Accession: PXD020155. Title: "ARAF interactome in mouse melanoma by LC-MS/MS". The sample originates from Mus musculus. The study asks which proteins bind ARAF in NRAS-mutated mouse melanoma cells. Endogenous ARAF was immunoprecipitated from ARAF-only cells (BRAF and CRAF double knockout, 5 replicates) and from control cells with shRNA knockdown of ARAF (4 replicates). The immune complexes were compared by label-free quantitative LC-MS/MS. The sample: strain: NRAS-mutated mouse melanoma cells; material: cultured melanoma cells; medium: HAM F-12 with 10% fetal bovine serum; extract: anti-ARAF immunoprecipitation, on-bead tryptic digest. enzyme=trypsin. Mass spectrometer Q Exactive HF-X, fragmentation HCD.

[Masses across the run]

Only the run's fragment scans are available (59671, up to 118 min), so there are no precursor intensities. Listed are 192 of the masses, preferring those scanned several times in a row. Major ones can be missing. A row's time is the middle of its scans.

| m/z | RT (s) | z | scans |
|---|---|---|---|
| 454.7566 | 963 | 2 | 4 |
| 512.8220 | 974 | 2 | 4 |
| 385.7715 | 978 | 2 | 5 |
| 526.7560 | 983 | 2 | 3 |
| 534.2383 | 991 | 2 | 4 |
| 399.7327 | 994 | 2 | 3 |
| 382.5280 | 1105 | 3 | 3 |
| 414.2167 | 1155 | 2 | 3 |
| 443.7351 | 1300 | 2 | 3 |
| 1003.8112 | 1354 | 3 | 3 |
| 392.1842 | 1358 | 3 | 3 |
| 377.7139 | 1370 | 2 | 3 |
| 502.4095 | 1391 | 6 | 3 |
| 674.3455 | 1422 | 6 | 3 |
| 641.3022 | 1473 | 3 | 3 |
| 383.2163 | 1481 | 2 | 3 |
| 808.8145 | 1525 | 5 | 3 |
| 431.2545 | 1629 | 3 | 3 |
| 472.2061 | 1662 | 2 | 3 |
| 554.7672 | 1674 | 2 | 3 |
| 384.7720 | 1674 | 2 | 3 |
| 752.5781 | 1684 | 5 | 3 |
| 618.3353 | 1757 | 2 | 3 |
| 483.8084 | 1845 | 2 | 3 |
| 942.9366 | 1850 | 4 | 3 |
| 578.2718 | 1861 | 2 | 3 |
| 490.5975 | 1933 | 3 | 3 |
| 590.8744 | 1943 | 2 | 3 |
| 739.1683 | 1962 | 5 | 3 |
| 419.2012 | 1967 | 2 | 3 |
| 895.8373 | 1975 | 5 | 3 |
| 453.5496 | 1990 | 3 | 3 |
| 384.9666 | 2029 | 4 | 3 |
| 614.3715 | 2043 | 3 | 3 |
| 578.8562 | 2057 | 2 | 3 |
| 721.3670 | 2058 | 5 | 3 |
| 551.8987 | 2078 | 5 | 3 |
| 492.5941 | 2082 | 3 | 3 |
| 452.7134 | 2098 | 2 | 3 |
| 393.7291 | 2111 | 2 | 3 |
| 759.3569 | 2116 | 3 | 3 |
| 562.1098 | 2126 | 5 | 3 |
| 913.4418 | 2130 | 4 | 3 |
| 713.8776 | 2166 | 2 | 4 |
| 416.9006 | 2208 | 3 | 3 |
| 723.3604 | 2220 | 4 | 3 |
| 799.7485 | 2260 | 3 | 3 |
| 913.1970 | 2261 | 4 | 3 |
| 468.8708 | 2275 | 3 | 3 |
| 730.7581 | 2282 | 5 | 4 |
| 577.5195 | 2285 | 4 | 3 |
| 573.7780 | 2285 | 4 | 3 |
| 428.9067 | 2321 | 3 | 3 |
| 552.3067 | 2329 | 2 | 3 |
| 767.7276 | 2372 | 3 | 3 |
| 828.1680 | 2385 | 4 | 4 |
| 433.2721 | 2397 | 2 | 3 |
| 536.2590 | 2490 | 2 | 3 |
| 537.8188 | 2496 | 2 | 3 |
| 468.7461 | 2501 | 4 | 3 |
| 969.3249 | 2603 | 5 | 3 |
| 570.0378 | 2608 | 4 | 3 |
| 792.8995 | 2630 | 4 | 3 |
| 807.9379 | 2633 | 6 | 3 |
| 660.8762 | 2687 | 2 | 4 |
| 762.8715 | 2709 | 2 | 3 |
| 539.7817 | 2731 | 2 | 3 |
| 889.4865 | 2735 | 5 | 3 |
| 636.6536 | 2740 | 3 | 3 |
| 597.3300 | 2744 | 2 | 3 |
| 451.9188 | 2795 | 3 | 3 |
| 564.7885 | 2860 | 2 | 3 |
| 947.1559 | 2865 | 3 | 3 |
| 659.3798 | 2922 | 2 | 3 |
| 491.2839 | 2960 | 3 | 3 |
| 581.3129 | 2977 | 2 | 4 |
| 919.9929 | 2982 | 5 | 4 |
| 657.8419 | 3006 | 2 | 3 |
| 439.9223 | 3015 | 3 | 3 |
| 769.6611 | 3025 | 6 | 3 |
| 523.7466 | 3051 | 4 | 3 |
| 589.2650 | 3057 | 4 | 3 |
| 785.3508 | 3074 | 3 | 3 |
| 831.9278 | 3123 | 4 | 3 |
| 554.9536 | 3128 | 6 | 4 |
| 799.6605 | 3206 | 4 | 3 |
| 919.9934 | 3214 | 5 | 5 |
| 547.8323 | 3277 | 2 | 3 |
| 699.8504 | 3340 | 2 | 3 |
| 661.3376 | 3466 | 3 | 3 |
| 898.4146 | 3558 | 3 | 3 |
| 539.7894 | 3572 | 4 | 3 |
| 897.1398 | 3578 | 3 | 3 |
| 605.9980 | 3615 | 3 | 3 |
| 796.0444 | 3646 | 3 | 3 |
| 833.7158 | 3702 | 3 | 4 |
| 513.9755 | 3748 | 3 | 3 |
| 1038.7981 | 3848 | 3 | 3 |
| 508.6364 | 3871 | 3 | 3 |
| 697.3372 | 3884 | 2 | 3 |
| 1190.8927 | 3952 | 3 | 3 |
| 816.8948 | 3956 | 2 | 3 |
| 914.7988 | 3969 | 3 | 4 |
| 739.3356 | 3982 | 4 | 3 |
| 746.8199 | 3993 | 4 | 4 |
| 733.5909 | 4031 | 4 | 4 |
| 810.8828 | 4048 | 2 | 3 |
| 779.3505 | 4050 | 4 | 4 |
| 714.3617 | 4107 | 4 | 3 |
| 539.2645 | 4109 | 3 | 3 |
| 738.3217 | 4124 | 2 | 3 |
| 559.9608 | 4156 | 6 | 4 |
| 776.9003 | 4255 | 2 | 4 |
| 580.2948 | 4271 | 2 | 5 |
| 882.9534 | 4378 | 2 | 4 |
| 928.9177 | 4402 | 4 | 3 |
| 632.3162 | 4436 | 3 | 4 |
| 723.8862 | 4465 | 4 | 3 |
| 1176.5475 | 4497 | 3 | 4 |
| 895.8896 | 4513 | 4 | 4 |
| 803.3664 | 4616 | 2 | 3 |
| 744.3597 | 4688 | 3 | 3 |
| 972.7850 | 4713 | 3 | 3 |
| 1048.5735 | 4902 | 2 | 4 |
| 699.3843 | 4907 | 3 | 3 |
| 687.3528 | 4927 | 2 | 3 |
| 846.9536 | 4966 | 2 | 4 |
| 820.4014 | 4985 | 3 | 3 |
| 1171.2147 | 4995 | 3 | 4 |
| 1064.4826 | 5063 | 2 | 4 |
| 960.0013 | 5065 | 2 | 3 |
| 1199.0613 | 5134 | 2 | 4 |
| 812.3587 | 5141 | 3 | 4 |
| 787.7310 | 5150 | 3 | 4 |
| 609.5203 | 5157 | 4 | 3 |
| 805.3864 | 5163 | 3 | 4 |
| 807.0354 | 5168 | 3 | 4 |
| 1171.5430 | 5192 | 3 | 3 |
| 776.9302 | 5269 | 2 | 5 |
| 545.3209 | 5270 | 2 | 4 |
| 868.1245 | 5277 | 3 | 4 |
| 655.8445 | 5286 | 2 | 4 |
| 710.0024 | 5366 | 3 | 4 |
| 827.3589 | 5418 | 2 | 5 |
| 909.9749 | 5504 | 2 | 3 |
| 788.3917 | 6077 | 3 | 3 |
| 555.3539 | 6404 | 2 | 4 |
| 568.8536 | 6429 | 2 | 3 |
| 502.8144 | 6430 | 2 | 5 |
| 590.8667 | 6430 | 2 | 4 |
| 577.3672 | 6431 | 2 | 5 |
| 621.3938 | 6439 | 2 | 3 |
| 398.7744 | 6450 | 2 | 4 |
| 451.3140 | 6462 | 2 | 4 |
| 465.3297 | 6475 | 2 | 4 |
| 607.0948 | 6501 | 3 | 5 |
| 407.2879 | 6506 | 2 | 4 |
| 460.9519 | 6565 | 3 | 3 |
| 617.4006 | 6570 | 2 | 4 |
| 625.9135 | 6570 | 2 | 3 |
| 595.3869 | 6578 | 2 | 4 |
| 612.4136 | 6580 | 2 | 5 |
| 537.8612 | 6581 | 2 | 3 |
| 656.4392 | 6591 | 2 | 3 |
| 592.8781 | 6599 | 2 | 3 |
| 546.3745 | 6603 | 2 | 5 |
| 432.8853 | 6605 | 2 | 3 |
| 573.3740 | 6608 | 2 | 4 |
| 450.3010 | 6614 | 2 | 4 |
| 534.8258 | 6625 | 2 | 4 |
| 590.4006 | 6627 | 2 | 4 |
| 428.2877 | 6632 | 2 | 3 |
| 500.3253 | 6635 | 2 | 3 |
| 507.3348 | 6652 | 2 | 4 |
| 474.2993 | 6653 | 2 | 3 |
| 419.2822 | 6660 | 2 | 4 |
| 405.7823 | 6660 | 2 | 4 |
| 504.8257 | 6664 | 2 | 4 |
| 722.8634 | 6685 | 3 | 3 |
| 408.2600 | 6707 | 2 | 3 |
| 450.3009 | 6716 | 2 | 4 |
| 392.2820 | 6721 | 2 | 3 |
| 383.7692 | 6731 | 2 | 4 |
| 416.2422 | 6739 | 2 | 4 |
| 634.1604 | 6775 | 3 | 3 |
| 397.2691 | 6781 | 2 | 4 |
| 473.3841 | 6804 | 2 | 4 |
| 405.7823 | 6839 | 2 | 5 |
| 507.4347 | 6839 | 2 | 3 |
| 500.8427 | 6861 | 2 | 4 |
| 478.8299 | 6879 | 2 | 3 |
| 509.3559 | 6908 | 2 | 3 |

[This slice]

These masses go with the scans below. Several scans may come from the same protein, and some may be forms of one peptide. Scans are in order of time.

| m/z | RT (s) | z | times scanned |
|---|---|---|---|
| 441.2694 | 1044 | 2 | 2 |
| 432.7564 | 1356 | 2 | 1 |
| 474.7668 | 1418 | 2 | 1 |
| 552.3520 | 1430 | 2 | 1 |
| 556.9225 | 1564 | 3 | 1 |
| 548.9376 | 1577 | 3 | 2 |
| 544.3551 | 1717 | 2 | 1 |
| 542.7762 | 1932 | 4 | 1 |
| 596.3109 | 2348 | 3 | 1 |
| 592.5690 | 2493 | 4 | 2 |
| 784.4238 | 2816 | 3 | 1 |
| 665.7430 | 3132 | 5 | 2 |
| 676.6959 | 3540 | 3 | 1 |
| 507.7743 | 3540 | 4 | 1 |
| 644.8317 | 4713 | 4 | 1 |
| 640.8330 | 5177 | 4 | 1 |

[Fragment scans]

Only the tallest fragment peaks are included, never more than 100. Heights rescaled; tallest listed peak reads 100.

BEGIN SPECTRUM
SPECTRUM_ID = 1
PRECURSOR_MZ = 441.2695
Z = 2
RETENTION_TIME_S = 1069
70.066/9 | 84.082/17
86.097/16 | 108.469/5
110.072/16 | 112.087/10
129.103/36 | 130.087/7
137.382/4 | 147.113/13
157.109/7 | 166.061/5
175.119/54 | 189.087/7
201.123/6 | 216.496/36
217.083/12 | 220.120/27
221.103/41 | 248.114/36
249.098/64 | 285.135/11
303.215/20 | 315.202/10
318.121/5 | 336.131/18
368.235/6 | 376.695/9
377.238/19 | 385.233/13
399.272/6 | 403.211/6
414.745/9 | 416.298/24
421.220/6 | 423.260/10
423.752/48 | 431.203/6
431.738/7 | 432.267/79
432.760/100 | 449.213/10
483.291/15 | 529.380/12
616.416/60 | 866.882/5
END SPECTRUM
Identified fragments:
84.08  immonium K-NH3
86.10  immonium L/I
110.07  immonium H
112.09  immonium R-NH3
157.11  y1-H2O
175.12  y1
201.12  int(SL)
248.11  b2-H2O
249.10  b2-NH3
303.22  y2
336.13  b3-NH3
368.24  y6-H2O++
377.24  y6++
399.27  y3-NH3
416.30  y3
432.27  prec-H2O++
432.76  prec-NH3++
449.21  b4-NH3
529.38  y4
616.42  y5
Sequence: QHSLLKR
Confidence in the match: 99%
Next best: nothing close

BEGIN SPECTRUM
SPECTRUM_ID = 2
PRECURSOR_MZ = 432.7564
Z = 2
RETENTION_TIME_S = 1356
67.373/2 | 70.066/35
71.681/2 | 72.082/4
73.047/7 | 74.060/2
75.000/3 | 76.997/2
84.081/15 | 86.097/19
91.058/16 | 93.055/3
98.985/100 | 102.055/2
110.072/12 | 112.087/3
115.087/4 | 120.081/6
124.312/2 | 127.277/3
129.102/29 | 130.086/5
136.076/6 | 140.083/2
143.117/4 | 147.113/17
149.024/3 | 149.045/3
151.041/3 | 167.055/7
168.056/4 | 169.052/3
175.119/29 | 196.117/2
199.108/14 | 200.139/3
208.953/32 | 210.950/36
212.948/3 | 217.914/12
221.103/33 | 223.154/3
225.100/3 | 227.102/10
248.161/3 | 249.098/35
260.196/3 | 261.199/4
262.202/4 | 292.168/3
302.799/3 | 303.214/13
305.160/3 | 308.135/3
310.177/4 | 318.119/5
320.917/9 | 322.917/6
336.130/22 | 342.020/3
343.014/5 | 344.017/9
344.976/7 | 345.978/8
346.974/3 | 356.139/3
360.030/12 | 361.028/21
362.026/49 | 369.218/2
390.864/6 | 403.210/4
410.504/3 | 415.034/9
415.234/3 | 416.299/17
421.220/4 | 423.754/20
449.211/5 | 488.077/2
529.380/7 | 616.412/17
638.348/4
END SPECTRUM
Against scan 1, this peptide measures about 17.03 Da lighter. Recurring here: that scan's y1, y2, y3, y4 and y5.
Identified fragments:
84.08  immonium K-NH3
86.10  immonium L/I
110.07  immonium H
112.09  immonium R-NH3
175.12  y1
221.10  a2
249.10  b2
303.21  y2
308.14  a3
318.12  b3-H2O
336.13  b3
416.30  y3
421.22  a4
423.75  prec-H2O++
449.21  b4
529.38  y4
616.41  y5
Sequence: [Gln->pyro-Glu]-QHSLLKR
Confidence in the match: 99%
Next best: nothing close

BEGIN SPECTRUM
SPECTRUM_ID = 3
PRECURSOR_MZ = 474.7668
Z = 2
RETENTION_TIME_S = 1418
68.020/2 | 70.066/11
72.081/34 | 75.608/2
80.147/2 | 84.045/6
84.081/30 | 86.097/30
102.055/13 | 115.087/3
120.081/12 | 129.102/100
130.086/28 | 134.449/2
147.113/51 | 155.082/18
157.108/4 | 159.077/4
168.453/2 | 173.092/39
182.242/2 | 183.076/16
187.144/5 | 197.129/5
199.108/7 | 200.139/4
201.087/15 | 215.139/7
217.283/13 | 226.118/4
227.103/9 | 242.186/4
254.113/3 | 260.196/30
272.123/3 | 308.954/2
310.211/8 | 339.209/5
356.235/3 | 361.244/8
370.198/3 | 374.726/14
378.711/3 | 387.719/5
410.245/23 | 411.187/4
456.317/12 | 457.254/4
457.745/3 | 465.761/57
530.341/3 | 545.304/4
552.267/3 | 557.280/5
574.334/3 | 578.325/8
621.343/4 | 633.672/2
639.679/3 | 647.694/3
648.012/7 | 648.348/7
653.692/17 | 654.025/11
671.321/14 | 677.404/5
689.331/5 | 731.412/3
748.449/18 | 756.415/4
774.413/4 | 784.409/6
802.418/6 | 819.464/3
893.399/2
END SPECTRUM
Identified fragments:
84.05  immonium E-H2O
84.08  immonium K-NH3
86.10  immonium L/I
102.06  a1
120.08  immonium F
129.10  y1-H2O
130.09  y1-NH3
147.11  y1
173.09  a2
183.08  b2-H2O
201.09  b2
242.19  y2-H2O
254.11  b3-H2O
260.20  y2
272.12  b3
339.21  y5++
374.73  y6++
410.25  y7++
465.76  prec-H2O++
530.34  y4
557.28  b5-H2O
671.32  b6-H2O
677.40  y5
689.33  b6
731.41  y6-NH3
748.45  y6
784.41  b7-H2O
802.42  b7
Sequence: EAAFRNIK
Confidence in the match: 99%
Next best: nothing close

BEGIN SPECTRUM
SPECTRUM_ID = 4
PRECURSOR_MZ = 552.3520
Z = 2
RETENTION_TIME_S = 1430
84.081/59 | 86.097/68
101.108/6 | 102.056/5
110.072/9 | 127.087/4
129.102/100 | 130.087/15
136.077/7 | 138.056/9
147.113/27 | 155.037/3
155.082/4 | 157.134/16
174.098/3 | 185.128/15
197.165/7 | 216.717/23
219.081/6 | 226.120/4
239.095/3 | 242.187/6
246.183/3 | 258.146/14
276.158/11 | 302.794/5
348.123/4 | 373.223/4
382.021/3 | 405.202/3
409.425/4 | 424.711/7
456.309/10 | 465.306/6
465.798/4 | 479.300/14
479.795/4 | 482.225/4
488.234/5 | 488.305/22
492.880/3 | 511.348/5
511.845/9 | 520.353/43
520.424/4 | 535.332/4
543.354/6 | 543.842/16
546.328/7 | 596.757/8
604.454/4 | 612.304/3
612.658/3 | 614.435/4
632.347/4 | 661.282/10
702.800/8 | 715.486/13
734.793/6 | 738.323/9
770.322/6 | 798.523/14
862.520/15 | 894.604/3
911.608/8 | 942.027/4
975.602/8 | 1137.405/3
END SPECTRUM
Identified fragments:
84.08  immonium K-NH3
86.10  immonium L/I
101.11  a1
129.10  y1-H2O
130.09  y1-NH3
147.11  y1
242.19  b2
246.18  y2
373.22  b6++
456.31  y8-CH4SO++
479.30  b8++
479.80  y8-NH3++
488.31  y8++
520.35  prec-CH4SO++
543.35  prec-H2O++
543.84  prec-NH3++
614.44  y5
715.49  y6
798.52  y7-CH4SO
862.52  y7
911.61  y8-CH4SO
975.60  y8
Sequence: KLM[Oxidation]TVRIVK
Confidence in the match: 99%
Next best: nothing close

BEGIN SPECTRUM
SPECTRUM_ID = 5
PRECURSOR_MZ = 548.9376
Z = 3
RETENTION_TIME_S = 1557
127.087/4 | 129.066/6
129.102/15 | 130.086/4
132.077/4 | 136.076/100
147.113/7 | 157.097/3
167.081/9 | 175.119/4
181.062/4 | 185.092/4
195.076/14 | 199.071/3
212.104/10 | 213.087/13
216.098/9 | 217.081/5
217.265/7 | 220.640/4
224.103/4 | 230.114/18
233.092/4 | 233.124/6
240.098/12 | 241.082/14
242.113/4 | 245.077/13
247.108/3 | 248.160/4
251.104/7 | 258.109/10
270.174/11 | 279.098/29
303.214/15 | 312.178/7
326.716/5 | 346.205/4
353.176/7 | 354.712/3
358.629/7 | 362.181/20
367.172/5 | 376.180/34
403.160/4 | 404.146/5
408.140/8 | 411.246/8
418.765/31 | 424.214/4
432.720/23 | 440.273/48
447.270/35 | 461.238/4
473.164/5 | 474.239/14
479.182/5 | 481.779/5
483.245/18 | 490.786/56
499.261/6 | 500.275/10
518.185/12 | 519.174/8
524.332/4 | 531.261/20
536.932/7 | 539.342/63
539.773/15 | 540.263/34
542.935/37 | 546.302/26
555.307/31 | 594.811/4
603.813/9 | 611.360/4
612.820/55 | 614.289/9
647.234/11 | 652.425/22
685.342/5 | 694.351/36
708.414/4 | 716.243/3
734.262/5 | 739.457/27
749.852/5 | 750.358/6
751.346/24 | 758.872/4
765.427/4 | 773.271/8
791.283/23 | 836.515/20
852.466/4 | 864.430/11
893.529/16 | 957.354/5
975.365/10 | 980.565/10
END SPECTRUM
Identified fragments:
129.10  y1-H2O
130.09  y1-NH3
136.08  immonium Y
147.11  y1
157.10  int(PS-CO)
167.08  int(PS-H2O)
185.09  int(PS)
199.07  int(ES-H2O)
217.08  int(ES)
220.64  y3++
224.10  int(SGP-H2O)
230.11  a2
240.10  b2-H2O
241.08  b2-NH3
242.11  int(SGP)
245.08  int(DE)
251.10  int(YD-CO)
258.11  b2
270.17  y4++
279.10  int(YD)
303.21  y2
326.72  y5++
403.16  b3-H2O
404.15  b3-NH3
408.14  int(EYD)
440.27  y3
447.27  y8++
481.78  y9-H2O++
490.79  y9++
518.19  b4-H2O
519.17  b4-NH3
539.34  y4
542.94  prec-H2O+++
546.30  y10-H2O++
555.31  y10++
603.81  y11-H2O++
612.82  y11++
647.23  b5-H2O
652.43  y5
685.34  y12-H2O++
694.35  y12++
734.26  b6-H2O
739.46  y6
749.85  b13++
750.36  y13-NH3++
758.87  y13++
791.28  b7-H2O
836.52  y7
893.53  y8
975.37  b9-H2O
980.57  y9
Sequence: QEYDESGPSIVHRK
Confidence in the match: 99%
Next best: nothing close

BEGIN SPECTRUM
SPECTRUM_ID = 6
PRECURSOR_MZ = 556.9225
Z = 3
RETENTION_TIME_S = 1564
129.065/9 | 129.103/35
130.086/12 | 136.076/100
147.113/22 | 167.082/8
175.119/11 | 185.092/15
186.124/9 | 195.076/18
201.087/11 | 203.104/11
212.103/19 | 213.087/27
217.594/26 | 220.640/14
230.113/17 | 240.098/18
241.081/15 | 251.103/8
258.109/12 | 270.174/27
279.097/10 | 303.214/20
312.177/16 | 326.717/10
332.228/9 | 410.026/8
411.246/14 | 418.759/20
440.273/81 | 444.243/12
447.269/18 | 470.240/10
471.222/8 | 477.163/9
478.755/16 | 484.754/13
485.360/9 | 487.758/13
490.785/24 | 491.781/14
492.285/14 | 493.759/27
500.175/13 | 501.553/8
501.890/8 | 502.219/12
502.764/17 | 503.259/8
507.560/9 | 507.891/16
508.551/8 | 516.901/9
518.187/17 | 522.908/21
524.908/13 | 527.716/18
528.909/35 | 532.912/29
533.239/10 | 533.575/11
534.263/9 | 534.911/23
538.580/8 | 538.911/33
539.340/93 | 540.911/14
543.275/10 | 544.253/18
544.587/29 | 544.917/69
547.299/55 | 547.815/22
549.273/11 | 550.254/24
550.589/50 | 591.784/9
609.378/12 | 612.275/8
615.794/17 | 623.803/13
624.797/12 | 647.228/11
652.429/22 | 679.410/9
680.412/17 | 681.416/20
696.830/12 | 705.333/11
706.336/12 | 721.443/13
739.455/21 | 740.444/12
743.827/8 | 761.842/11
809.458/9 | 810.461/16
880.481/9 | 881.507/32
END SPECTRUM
Against scan 5, the neutral mass is about 23.95 Da heavier. The peaks in common include scan 5's y3++, y4, y4++, y5, y5++, y6, y8++ and y9++. Moved by the same mass, divided by the ion's charge: scan 5's y11++ to 624.80, y12++ to 706.34.
Identified fragments:
129.10  y1-H2O
130.09  y1-NH3
136.08  immonium Y
147.11  y1
220.64  y3++
230.11  a2
240.10  b2-H2O
241.08  b2-NH3
258.11  b2
270.17  y4++
303.21  y2
326.72  y5++
418.76  y7++
440.27  y3
447.27  y8++
471.22  y12+++
490.79  y9++
539.34  y4
615.79  y11-H2O++
624.80  y11++
652.43  y5
706.34  y12++
721.44  y6-H2O
739.46  y6
Sequence: QEYDESGPSIVHRK + an aluminium ion in place of three protons (+23.958 Da) (site open)
Confidence in the match: 90%
Next best: nothing close

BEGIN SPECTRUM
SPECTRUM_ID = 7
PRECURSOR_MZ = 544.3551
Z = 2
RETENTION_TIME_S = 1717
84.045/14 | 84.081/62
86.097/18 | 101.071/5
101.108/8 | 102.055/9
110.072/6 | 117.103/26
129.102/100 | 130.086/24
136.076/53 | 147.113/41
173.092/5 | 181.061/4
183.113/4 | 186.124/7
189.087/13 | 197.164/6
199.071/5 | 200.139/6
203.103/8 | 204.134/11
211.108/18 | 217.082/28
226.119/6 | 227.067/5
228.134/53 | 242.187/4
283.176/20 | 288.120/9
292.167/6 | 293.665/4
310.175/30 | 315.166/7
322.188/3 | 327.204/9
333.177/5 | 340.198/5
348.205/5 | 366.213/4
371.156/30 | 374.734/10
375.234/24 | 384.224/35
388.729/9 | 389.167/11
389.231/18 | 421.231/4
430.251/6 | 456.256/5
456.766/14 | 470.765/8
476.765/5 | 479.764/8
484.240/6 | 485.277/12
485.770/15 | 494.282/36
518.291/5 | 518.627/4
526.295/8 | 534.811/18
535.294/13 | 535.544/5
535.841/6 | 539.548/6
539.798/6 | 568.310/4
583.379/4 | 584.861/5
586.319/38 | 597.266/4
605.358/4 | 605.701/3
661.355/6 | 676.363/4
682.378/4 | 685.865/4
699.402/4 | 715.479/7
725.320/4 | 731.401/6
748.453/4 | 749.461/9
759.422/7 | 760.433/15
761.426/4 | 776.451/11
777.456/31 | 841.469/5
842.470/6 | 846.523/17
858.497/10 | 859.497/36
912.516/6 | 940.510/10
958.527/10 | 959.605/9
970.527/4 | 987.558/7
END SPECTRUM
Against scan 4, the neutral mass is about 15.99 Da lighter. The peaks in common include scan 4's b2, y1 and y6. Moved by the same mass: that scan's y7 to 846.52, y8 to 959.61.
Identified fragments:
84.08  immonium K-NH3
86.10  immonium L/I
101.11  a1
129.10  y1-H2O
130.09  y1-NH3
147.11  y1
242.19  b2
535.84  prec-NH3++
715.48  y6
846.52  y7
959.61  y8
Sequence: KLMTVRIVK
Confidence in the match: 90%
Next best: nothing close

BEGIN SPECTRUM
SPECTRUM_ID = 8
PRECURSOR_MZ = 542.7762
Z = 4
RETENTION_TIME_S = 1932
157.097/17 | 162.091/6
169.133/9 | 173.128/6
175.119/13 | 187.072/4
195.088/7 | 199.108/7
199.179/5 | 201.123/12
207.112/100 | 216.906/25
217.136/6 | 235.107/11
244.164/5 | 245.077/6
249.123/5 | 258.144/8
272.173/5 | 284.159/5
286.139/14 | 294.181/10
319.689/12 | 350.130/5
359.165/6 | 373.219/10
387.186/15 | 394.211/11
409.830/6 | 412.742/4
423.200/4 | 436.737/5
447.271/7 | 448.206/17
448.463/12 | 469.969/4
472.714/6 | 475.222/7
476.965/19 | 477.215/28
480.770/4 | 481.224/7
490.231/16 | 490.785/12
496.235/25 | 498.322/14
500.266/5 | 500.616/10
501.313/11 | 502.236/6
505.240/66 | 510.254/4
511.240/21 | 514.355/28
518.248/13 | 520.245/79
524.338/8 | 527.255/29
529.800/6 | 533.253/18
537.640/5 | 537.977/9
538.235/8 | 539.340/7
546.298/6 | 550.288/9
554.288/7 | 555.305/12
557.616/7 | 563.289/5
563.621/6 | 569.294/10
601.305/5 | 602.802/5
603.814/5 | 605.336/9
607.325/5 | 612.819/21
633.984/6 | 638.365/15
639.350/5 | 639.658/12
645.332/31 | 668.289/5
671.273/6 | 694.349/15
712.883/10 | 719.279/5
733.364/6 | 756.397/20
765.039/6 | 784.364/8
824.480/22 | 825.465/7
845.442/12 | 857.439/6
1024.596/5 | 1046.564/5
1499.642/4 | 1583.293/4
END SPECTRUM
Identified fragments:
175.12  y1
207.11  a2
235.11  b2
272.17  y2
286.14  int(DLG)
319.69  y5++
350.13  b3
373.22  y3
412.74  y7++
423.20  int(DLGH)
501.31  y4
502.24  b5-H2O
520.25  b5
550.29  y16+++
569.29  y17+++
605.34  y11++
638.37  y5
645.33  y19+++
694.35  y20+++
712.88  y14++
756.40  y15++
824.48  y7
1024.60  y9
Sequence: SFDLGHSGGTGQSISVHKTPR
Confidence in the match: 99%
Next best: nothing close

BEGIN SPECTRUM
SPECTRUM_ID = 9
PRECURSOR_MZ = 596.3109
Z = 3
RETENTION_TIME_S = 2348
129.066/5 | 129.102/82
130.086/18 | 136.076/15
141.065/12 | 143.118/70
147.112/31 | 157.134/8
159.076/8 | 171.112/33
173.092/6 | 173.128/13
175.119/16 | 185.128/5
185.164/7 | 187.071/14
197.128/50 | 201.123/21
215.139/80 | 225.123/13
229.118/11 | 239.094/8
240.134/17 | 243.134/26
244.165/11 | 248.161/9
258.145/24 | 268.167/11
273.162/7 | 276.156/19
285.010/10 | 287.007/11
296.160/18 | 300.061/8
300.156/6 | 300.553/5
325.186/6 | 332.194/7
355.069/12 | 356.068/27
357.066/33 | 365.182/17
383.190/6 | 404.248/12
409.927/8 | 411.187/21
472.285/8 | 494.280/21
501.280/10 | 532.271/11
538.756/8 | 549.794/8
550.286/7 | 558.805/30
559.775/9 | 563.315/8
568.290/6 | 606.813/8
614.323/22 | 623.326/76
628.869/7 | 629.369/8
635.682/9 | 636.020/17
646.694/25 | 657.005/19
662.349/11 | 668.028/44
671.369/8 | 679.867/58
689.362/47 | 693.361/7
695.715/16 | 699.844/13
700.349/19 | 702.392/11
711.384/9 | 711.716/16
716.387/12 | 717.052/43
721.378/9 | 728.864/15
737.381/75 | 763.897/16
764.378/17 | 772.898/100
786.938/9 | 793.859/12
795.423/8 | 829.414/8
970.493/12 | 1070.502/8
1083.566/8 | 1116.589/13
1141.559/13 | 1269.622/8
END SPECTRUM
Identified fragments:
129.10  y1-H2O
130.09  y1-NH3
147.11  y1
215.14  a2
225.12  b2-H2O
243.13  b2
258.15  y2-H2O
276.16  y2
296.16  b3-H2O
300.16  int(LAD)
404.25  y3
411.19  b4-H2O
494.28  y8++
549.79  y9-H2O++
550.29  y9-NH3++
558.81  y9++
614.32  y10-H2O++
623.33  y10++
679.87  y11++
728.86  y12-NH3++
737.38  y12++
763.90  y13-H2O++
764.38  y13-NH3++
772.90  y13++
1116.59  y9
Sequence: ELADLEEENRALKEK
Confidence in the match: 99%
Next best: nothing close

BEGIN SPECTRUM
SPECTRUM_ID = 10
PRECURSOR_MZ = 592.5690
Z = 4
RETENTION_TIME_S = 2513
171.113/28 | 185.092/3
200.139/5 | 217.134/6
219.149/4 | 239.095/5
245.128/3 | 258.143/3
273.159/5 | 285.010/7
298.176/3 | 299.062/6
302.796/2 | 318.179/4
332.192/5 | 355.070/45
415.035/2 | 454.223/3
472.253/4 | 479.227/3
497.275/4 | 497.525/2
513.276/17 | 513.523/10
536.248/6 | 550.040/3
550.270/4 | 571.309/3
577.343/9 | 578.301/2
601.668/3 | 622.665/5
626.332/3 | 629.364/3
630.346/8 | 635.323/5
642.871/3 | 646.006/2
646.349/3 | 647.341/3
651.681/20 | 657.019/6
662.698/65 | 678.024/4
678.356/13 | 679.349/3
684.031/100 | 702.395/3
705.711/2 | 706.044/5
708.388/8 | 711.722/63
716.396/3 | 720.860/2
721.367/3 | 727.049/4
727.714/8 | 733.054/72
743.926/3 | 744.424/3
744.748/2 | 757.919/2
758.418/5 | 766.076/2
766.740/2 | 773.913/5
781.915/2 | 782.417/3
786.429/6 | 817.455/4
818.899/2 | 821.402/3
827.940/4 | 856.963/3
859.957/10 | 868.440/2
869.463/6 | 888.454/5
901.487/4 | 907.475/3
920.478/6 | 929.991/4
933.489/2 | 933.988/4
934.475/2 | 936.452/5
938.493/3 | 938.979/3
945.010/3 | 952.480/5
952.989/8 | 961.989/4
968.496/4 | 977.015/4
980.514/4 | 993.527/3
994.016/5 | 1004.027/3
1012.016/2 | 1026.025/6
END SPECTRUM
Identified fragments:
171.11  b2
258.14  y2-NH3
298.18  int(PSI)
318.18  b3
332.19  y3
472.25  y5-CH4SO
479.23  y4
513.28  y19++++
513.52  y19++++ 13C
536.25  y5
550.04  y20++++
622.67  y17+++
630.35  b18+++
635.32  y6
651.68  y18+++
679.35  b19+++
684.03  y19+++
720.86  y13++
721.37  y13++ 13C
733.05  y20+++
766.08  y21+++
818.90  y15-NH3++
868.44  y16-NH3++
933.49  y17++
933.99  y17++ 13C
945.01  b18++
968.50  y18-NH3++
977.02  y18++
Sequence: AVFPSIVGRPRHQGVMVGM[Oxidation]GQK
Confidence in the match: 90%
Next best: nothing close

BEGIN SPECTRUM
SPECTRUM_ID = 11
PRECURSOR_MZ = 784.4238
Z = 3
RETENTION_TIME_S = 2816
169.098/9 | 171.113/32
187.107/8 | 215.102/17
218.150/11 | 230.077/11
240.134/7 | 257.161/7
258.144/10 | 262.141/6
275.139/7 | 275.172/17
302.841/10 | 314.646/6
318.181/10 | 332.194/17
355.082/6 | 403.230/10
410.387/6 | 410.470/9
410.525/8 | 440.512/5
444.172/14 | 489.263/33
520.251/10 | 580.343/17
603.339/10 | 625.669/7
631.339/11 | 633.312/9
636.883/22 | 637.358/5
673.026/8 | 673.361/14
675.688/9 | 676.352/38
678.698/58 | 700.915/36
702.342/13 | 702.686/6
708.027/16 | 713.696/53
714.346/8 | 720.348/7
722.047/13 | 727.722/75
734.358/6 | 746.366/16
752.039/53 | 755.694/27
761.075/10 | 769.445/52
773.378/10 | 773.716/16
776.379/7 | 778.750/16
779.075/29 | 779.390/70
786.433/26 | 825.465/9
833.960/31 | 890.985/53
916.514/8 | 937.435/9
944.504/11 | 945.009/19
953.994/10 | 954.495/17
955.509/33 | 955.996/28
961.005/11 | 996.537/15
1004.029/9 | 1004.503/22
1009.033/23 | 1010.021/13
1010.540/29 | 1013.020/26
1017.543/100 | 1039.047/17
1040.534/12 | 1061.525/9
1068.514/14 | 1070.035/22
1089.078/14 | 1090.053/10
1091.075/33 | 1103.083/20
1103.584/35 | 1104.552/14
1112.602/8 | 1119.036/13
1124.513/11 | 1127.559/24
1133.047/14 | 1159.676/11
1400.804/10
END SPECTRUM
Against scan 10, the neutral mass is about 16.00 Da lighter. The peaks in common include scan 10's b2, b3, b18++ and y3. Moved by the same mass, divided by the ion's charge: scan 10's y5 to 520.25, y19+++ to 678.70, y20+++ to 727.72.
Identified fragments:
171.11  b2
257.16  y2-H2O
258.14  y2-NH3
275.17  y2
318.18  b3
332.19  y3
520.25  y5
678.70  y19+++
727.72  y20+++
778.75  prec-NH3+++
916.51  b17++
945.01  b18++
1009.03  y19-NH3++
1010.54  b19++
1017.54  y19++
1039.05  b20++
1091.08  y20++
1103.08  b21++
1103.58  b21++ 13C
Sequence: AVFPSIVGRPRHQGVMVGMGQK
Confidence in the match: 90%
Next best: nothing close

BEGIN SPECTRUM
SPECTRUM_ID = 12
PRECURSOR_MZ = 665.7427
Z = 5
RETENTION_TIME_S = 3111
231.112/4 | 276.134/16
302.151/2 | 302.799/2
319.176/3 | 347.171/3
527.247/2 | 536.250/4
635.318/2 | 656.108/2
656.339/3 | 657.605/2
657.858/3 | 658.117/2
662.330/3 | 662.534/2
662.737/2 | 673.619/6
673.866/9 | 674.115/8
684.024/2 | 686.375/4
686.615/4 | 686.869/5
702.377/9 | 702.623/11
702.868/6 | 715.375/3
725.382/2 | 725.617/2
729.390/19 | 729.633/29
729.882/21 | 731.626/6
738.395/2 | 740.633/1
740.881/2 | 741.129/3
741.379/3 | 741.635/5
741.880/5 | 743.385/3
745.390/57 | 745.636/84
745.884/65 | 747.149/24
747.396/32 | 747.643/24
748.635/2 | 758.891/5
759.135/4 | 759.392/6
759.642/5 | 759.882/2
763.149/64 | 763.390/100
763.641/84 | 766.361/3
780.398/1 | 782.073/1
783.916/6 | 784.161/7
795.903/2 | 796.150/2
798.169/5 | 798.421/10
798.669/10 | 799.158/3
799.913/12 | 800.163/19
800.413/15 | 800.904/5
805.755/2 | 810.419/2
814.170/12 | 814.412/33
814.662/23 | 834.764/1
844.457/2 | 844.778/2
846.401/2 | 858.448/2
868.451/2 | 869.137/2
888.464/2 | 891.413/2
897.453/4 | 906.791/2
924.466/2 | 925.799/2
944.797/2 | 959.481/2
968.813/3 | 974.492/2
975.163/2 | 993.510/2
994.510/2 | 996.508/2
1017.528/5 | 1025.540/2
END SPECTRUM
Against scan 10, the neutral mass is about 957.43 Da heavier. Recurring here: scan 10's y5, y6 and y19+++.
Identified fragments:
276.13  b3
319.18  a4
347.17  b4
536.25  y5
635.32  y6
662.33  prec-NH3^5
662.53  prec-NH3^5 13C
662.74  prec-NH3^5 13C2
684.02  y19+++
766.36  y7
858.45  y9-CH4SO
868.45  y16-NH3++
897.45  b26+++
974.49  y27+++
993.51  y28+++
1017.53  b30+++
1025.54  y19++
Sequence: AGFAGDDAPRAVFPSIVGRPRHQGVMVGM[Oxidation]GQK
Confidence in the match: 85%
Next best: nothing close

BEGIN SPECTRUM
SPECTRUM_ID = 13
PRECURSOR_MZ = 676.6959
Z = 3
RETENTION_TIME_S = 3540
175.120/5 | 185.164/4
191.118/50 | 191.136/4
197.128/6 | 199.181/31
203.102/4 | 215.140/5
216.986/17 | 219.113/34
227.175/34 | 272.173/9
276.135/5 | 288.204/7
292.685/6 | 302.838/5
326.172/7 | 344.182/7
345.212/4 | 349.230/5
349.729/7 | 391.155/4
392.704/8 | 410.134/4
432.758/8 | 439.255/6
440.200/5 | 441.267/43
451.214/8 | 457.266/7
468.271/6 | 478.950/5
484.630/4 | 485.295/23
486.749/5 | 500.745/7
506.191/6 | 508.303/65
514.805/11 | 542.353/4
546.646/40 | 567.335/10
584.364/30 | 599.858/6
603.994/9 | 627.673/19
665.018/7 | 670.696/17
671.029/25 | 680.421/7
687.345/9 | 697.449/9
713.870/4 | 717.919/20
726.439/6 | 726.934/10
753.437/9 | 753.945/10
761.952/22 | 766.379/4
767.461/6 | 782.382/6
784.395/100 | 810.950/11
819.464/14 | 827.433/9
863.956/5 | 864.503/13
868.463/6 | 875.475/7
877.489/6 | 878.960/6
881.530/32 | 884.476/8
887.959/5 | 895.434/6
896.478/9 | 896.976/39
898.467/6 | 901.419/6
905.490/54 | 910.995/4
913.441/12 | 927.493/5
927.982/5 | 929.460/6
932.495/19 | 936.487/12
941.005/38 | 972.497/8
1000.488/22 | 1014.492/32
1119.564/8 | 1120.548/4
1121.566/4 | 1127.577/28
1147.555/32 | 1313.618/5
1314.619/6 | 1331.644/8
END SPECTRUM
Identified fragments:
175.12  y1
191.12  a2
219.11  b2
272.17  y2
276.14  b3
292.69  y5++
349.23  y6++
432.76  y8-NH3++
441.27  y8++
451.21  b9++
468.27  y4-NH3
485.30  y4
500.75  b10++
506.19  b5
514.81  y9++
567.34  y5-NH3
584.36  y5
599.86  y11++
603.99  y17+++
627.67  y18+++
670.70  prec-H2O+++
671.03  prec-NH3+++
680.42  y6-NH3
697.45  y6
713.87  b14-H2O++
717.92  y13-NH3++
726.44  y13++
753.44  y14-NH3++
753.95  y14-NH3++ 13C
761.95  y14++
767.46  y7-NH3
810.95  y15-NH3++
819.46  y15++
864.50  y8-NH3
868.46  y16-NH3++
878.96  b17++
881.53  y8
896.48  y17-H2O++
896.98  y17-NH3++
901.42  b9
905.49  y17++
927.49  b18++
932.50  y18-NH3++
941.01  y18++
972.50  a10
1000.49  b10
1119.56  a11
1147.56  b11
1313.62  b13-H2O
1314.62  b13-NH3
1331.64  b13
Sequence: FAGDDAPRAVFPSIVGRPR
Confidence in the match: 99%
Next best: nothing close

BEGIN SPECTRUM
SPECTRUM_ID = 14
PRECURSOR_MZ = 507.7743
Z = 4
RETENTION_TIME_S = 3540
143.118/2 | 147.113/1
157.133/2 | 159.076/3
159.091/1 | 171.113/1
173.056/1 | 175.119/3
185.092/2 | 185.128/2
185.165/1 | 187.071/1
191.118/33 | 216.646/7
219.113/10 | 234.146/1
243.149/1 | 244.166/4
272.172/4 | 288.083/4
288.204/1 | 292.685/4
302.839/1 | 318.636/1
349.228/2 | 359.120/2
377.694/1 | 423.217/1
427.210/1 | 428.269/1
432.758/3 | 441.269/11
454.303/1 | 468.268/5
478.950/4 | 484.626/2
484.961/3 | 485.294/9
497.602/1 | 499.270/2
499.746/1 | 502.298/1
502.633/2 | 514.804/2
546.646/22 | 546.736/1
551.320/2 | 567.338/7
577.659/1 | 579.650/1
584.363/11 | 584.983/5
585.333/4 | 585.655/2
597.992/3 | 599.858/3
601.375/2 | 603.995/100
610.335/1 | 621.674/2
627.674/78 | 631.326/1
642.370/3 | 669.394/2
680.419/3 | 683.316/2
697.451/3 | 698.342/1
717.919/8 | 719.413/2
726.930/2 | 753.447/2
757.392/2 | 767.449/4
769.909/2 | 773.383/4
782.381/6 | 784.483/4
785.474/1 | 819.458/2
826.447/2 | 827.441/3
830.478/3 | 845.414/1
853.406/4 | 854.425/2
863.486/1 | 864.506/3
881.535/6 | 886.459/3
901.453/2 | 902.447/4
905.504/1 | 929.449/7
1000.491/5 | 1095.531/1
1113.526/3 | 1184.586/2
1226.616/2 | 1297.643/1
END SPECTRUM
Same neutral mass as scan 13, in a different charge state and at about the same time. Shared peaks include that scan's y6++, y8, y8++, y9++, y11++, y15++, y17+++ and y18+++.
Identified fragments:
143.12  int(AV-CO)
159.08  int(DA-CO)
171.11  int(AV)
173.06  int(GD)
175.12  y1
185.09  int(PS)
187.07  int(DA)
191.12  a2
219.11  b2
243.15  y4++
272.17  y2
288.08  int(GDD)
292.69  y5++
349.23  y6++
359.12  int(AGDD)
428.27  y3
432.76  y8-NH3++
441.27  y8++
468.27  y4-NH3
484.63  y13+++
484.96  y13+++ 13C
485.29  y4
514.80  y9++
546.65  y15+++
567.34  y5-NH3
584.36  y5
584.98  y16+++
599.86  y11++
604.00  y17+++
627.67  y18+++
669.39  y12-NH3++
680.42  y6-NH3
697.45  y6
717.92  y13-NH3++
753.45  y14-NH3++
767.45  y7-NH3
784.48  y7
819.46  y15++
864.51  y8-NH3
881.54  y8
1000.49  b10
Sequence: FAGDDAPRAVFPSIVGRPR
Confidence in the match: 99%
Next best: nothing close

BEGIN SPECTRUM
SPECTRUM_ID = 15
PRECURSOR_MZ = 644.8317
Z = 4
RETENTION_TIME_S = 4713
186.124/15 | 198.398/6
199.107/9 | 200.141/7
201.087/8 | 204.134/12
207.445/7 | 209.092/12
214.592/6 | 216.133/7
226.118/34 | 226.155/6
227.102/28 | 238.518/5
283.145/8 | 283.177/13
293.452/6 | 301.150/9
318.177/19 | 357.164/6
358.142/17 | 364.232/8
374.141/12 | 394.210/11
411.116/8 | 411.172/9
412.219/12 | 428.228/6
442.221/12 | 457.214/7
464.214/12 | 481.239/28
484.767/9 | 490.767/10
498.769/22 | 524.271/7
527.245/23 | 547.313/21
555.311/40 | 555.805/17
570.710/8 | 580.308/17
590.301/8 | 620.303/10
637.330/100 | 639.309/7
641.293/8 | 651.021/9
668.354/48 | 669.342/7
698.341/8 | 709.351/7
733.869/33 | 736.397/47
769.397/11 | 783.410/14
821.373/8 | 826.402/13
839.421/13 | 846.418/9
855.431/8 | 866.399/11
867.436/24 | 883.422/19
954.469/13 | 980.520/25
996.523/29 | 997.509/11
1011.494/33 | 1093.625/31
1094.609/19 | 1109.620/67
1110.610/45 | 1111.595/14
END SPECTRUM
Identified fragments:
186.12  y2-H2O
199.11  int(PE-CO)
204.13  y2
209.09  int(PE-H2O)
227.10  int(PE)
301.15  y3-NH3
318.18  y3
358.14  int(PEM)
442.22  b7++
464.21  y4-NH3
481.24  y4
498.77  b8++
555.31  b9++
580.31  y5
620.30  y6-NH3
637.33  y6
668.35  b11++
733.87  b12++
736.40  y7
783.41  b13++
846.42  b15-H2O++
855.43  b15++
867.44  y8
954.47  y9
996.52  b8
1011.49  y10
1109.62  b9
Sequence: THLRDM[Oxidation]IILPEMVGSMVGVYNGK
Confidence in the match: 99%
Next best: nothing close

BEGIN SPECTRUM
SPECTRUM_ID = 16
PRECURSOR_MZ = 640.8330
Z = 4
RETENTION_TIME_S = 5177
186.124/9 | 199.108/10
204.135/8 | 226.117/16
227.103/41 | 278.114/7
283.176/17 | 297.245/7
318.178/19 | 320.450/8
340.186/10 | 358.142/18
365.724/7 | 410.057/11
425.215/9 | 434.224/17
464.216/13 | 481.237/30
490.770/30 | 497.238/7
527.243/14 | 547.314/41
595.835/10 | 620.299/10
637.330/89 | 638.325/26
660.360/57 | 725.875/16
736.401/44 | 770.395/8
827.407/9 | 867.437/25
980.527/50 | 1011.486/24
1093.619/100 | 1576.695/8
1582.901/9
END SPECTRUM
Relative to scan 15, this peptide measures about 15.99 Da lighter. The peaks in common include that scan's y2, y3, y4, y6, y7 and y10. Moved by the same mass, divided by the ion's charge: that scan's b7++ to 434.22, b8 to 980.53, b8++ to 490.77, b9 to 1093.62, b9++ to 547.31.
Identified fragments:
186.12  y2-H2O
199.11  int(PE-CO)
204.14  y2
227.10  int(PE)
278.11  int(YN)
318.18  y3
340.19  int(LPE)
358.14  int(PEM)
434.22  b7++
464.22  y4-NH3
481.24  y4
490.77  b8++
497.24  y10-H2O++
547.31  b9++
595.84  b10++
620.30  y6-NH3
637.33  y6
660.36  b11++
725.88  b12++
736.40  y7
867.44  b7
980.53  b8
1011.49  y10
1093.62  b9
Sequence: THLRDMIILPEMVGSMVGVYNGK
Confidence in the match: 99%
Next best: nothing close

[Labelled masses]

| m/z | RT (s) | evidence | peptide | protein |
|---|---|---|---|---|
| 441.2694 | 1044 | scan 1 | QHSLLKR | Rps15 |
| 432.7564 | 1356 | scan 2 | [Gln->pyro-Glu]-QHSLLKR | Rps15 |
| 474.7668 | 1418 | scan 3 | EAAFRNIK | Rps5 |
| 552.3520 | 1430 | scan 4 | KLM[Oxidation]TVRIVK | Rps5 |
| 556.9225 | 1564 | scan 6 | QEYDESGPSIVHRK, carrying an aluminium ion in place of three protons (+23.958 Da) at an undetermined site | Actg1 (or a close relative) |
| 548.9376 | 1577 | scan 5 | QEYDESGPSIVHRK | Actg1 (or a close relative) |
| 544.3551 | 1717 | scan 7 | KLMTVRIVK | Rps5 |
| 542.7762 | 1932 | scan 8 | SFDLGHSGGTGQSISVHKTPR | Specc1 |
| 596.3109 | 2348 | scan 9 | ELADLEEENRALKEK | Specc1 |
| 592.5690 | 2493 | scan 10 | AVFPSIVGRPRHQGVMVGM[Oxidation]GQK | Actg1 (or a close relative) |
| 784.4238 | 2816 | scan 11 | AVFPSIVGRPRHQGVMVGMGQK | Actg1 (or a close relative) |
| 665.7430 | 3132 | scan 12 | AGFAGDDAPRAVFPSIVGRPRHQGVMVGM[Oxidation]GQK | Actg1 (or a close relative) |
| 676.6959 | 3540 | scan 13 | FAGDDAPRAVFPSIVGRPR | Actg1 (or a close relative) |
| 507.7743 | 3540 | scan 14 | FAGDDAPRAVFPSIVGRPR | Actg1 (or a close relative) |
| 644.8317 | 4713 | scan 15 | THLRDM[Oxidation]IILPEMVGSMVGVYNGK | Rps15 |
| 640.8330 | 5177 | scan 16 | THLRDMIILPEMVGSMVGVYNGK | Rps15 |

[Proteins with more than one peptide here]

- Scans 1, 2, 15 and 16: 2 peptides of Small ribosomal subunit protein uS19 (Rps15, P62843). These scans cover residues 53-59 and 78-100 of its 145 residues.
- Scans 3, 4 and 7: 2 peptides of Small ribosomal subunit protein uS7 (Rps5, P97461). These scans cover residues 86-94 and 160-167 of its 204 residues.
- Scans 5, 6, 10, 11, 12, 13 and 14: 4 peptides of Actin, cytoplasmic 2 (Actg1, P63260). These scans cover residues 19-50 and 360-373 of its 375 residues. Each could also come from a close relative.
- Scans 8 and 9: 2 peptides of Cytospin-B (Specc1, Q5SXY1). These scans cover residues 238-252 and 826-846 of its 1067 residues.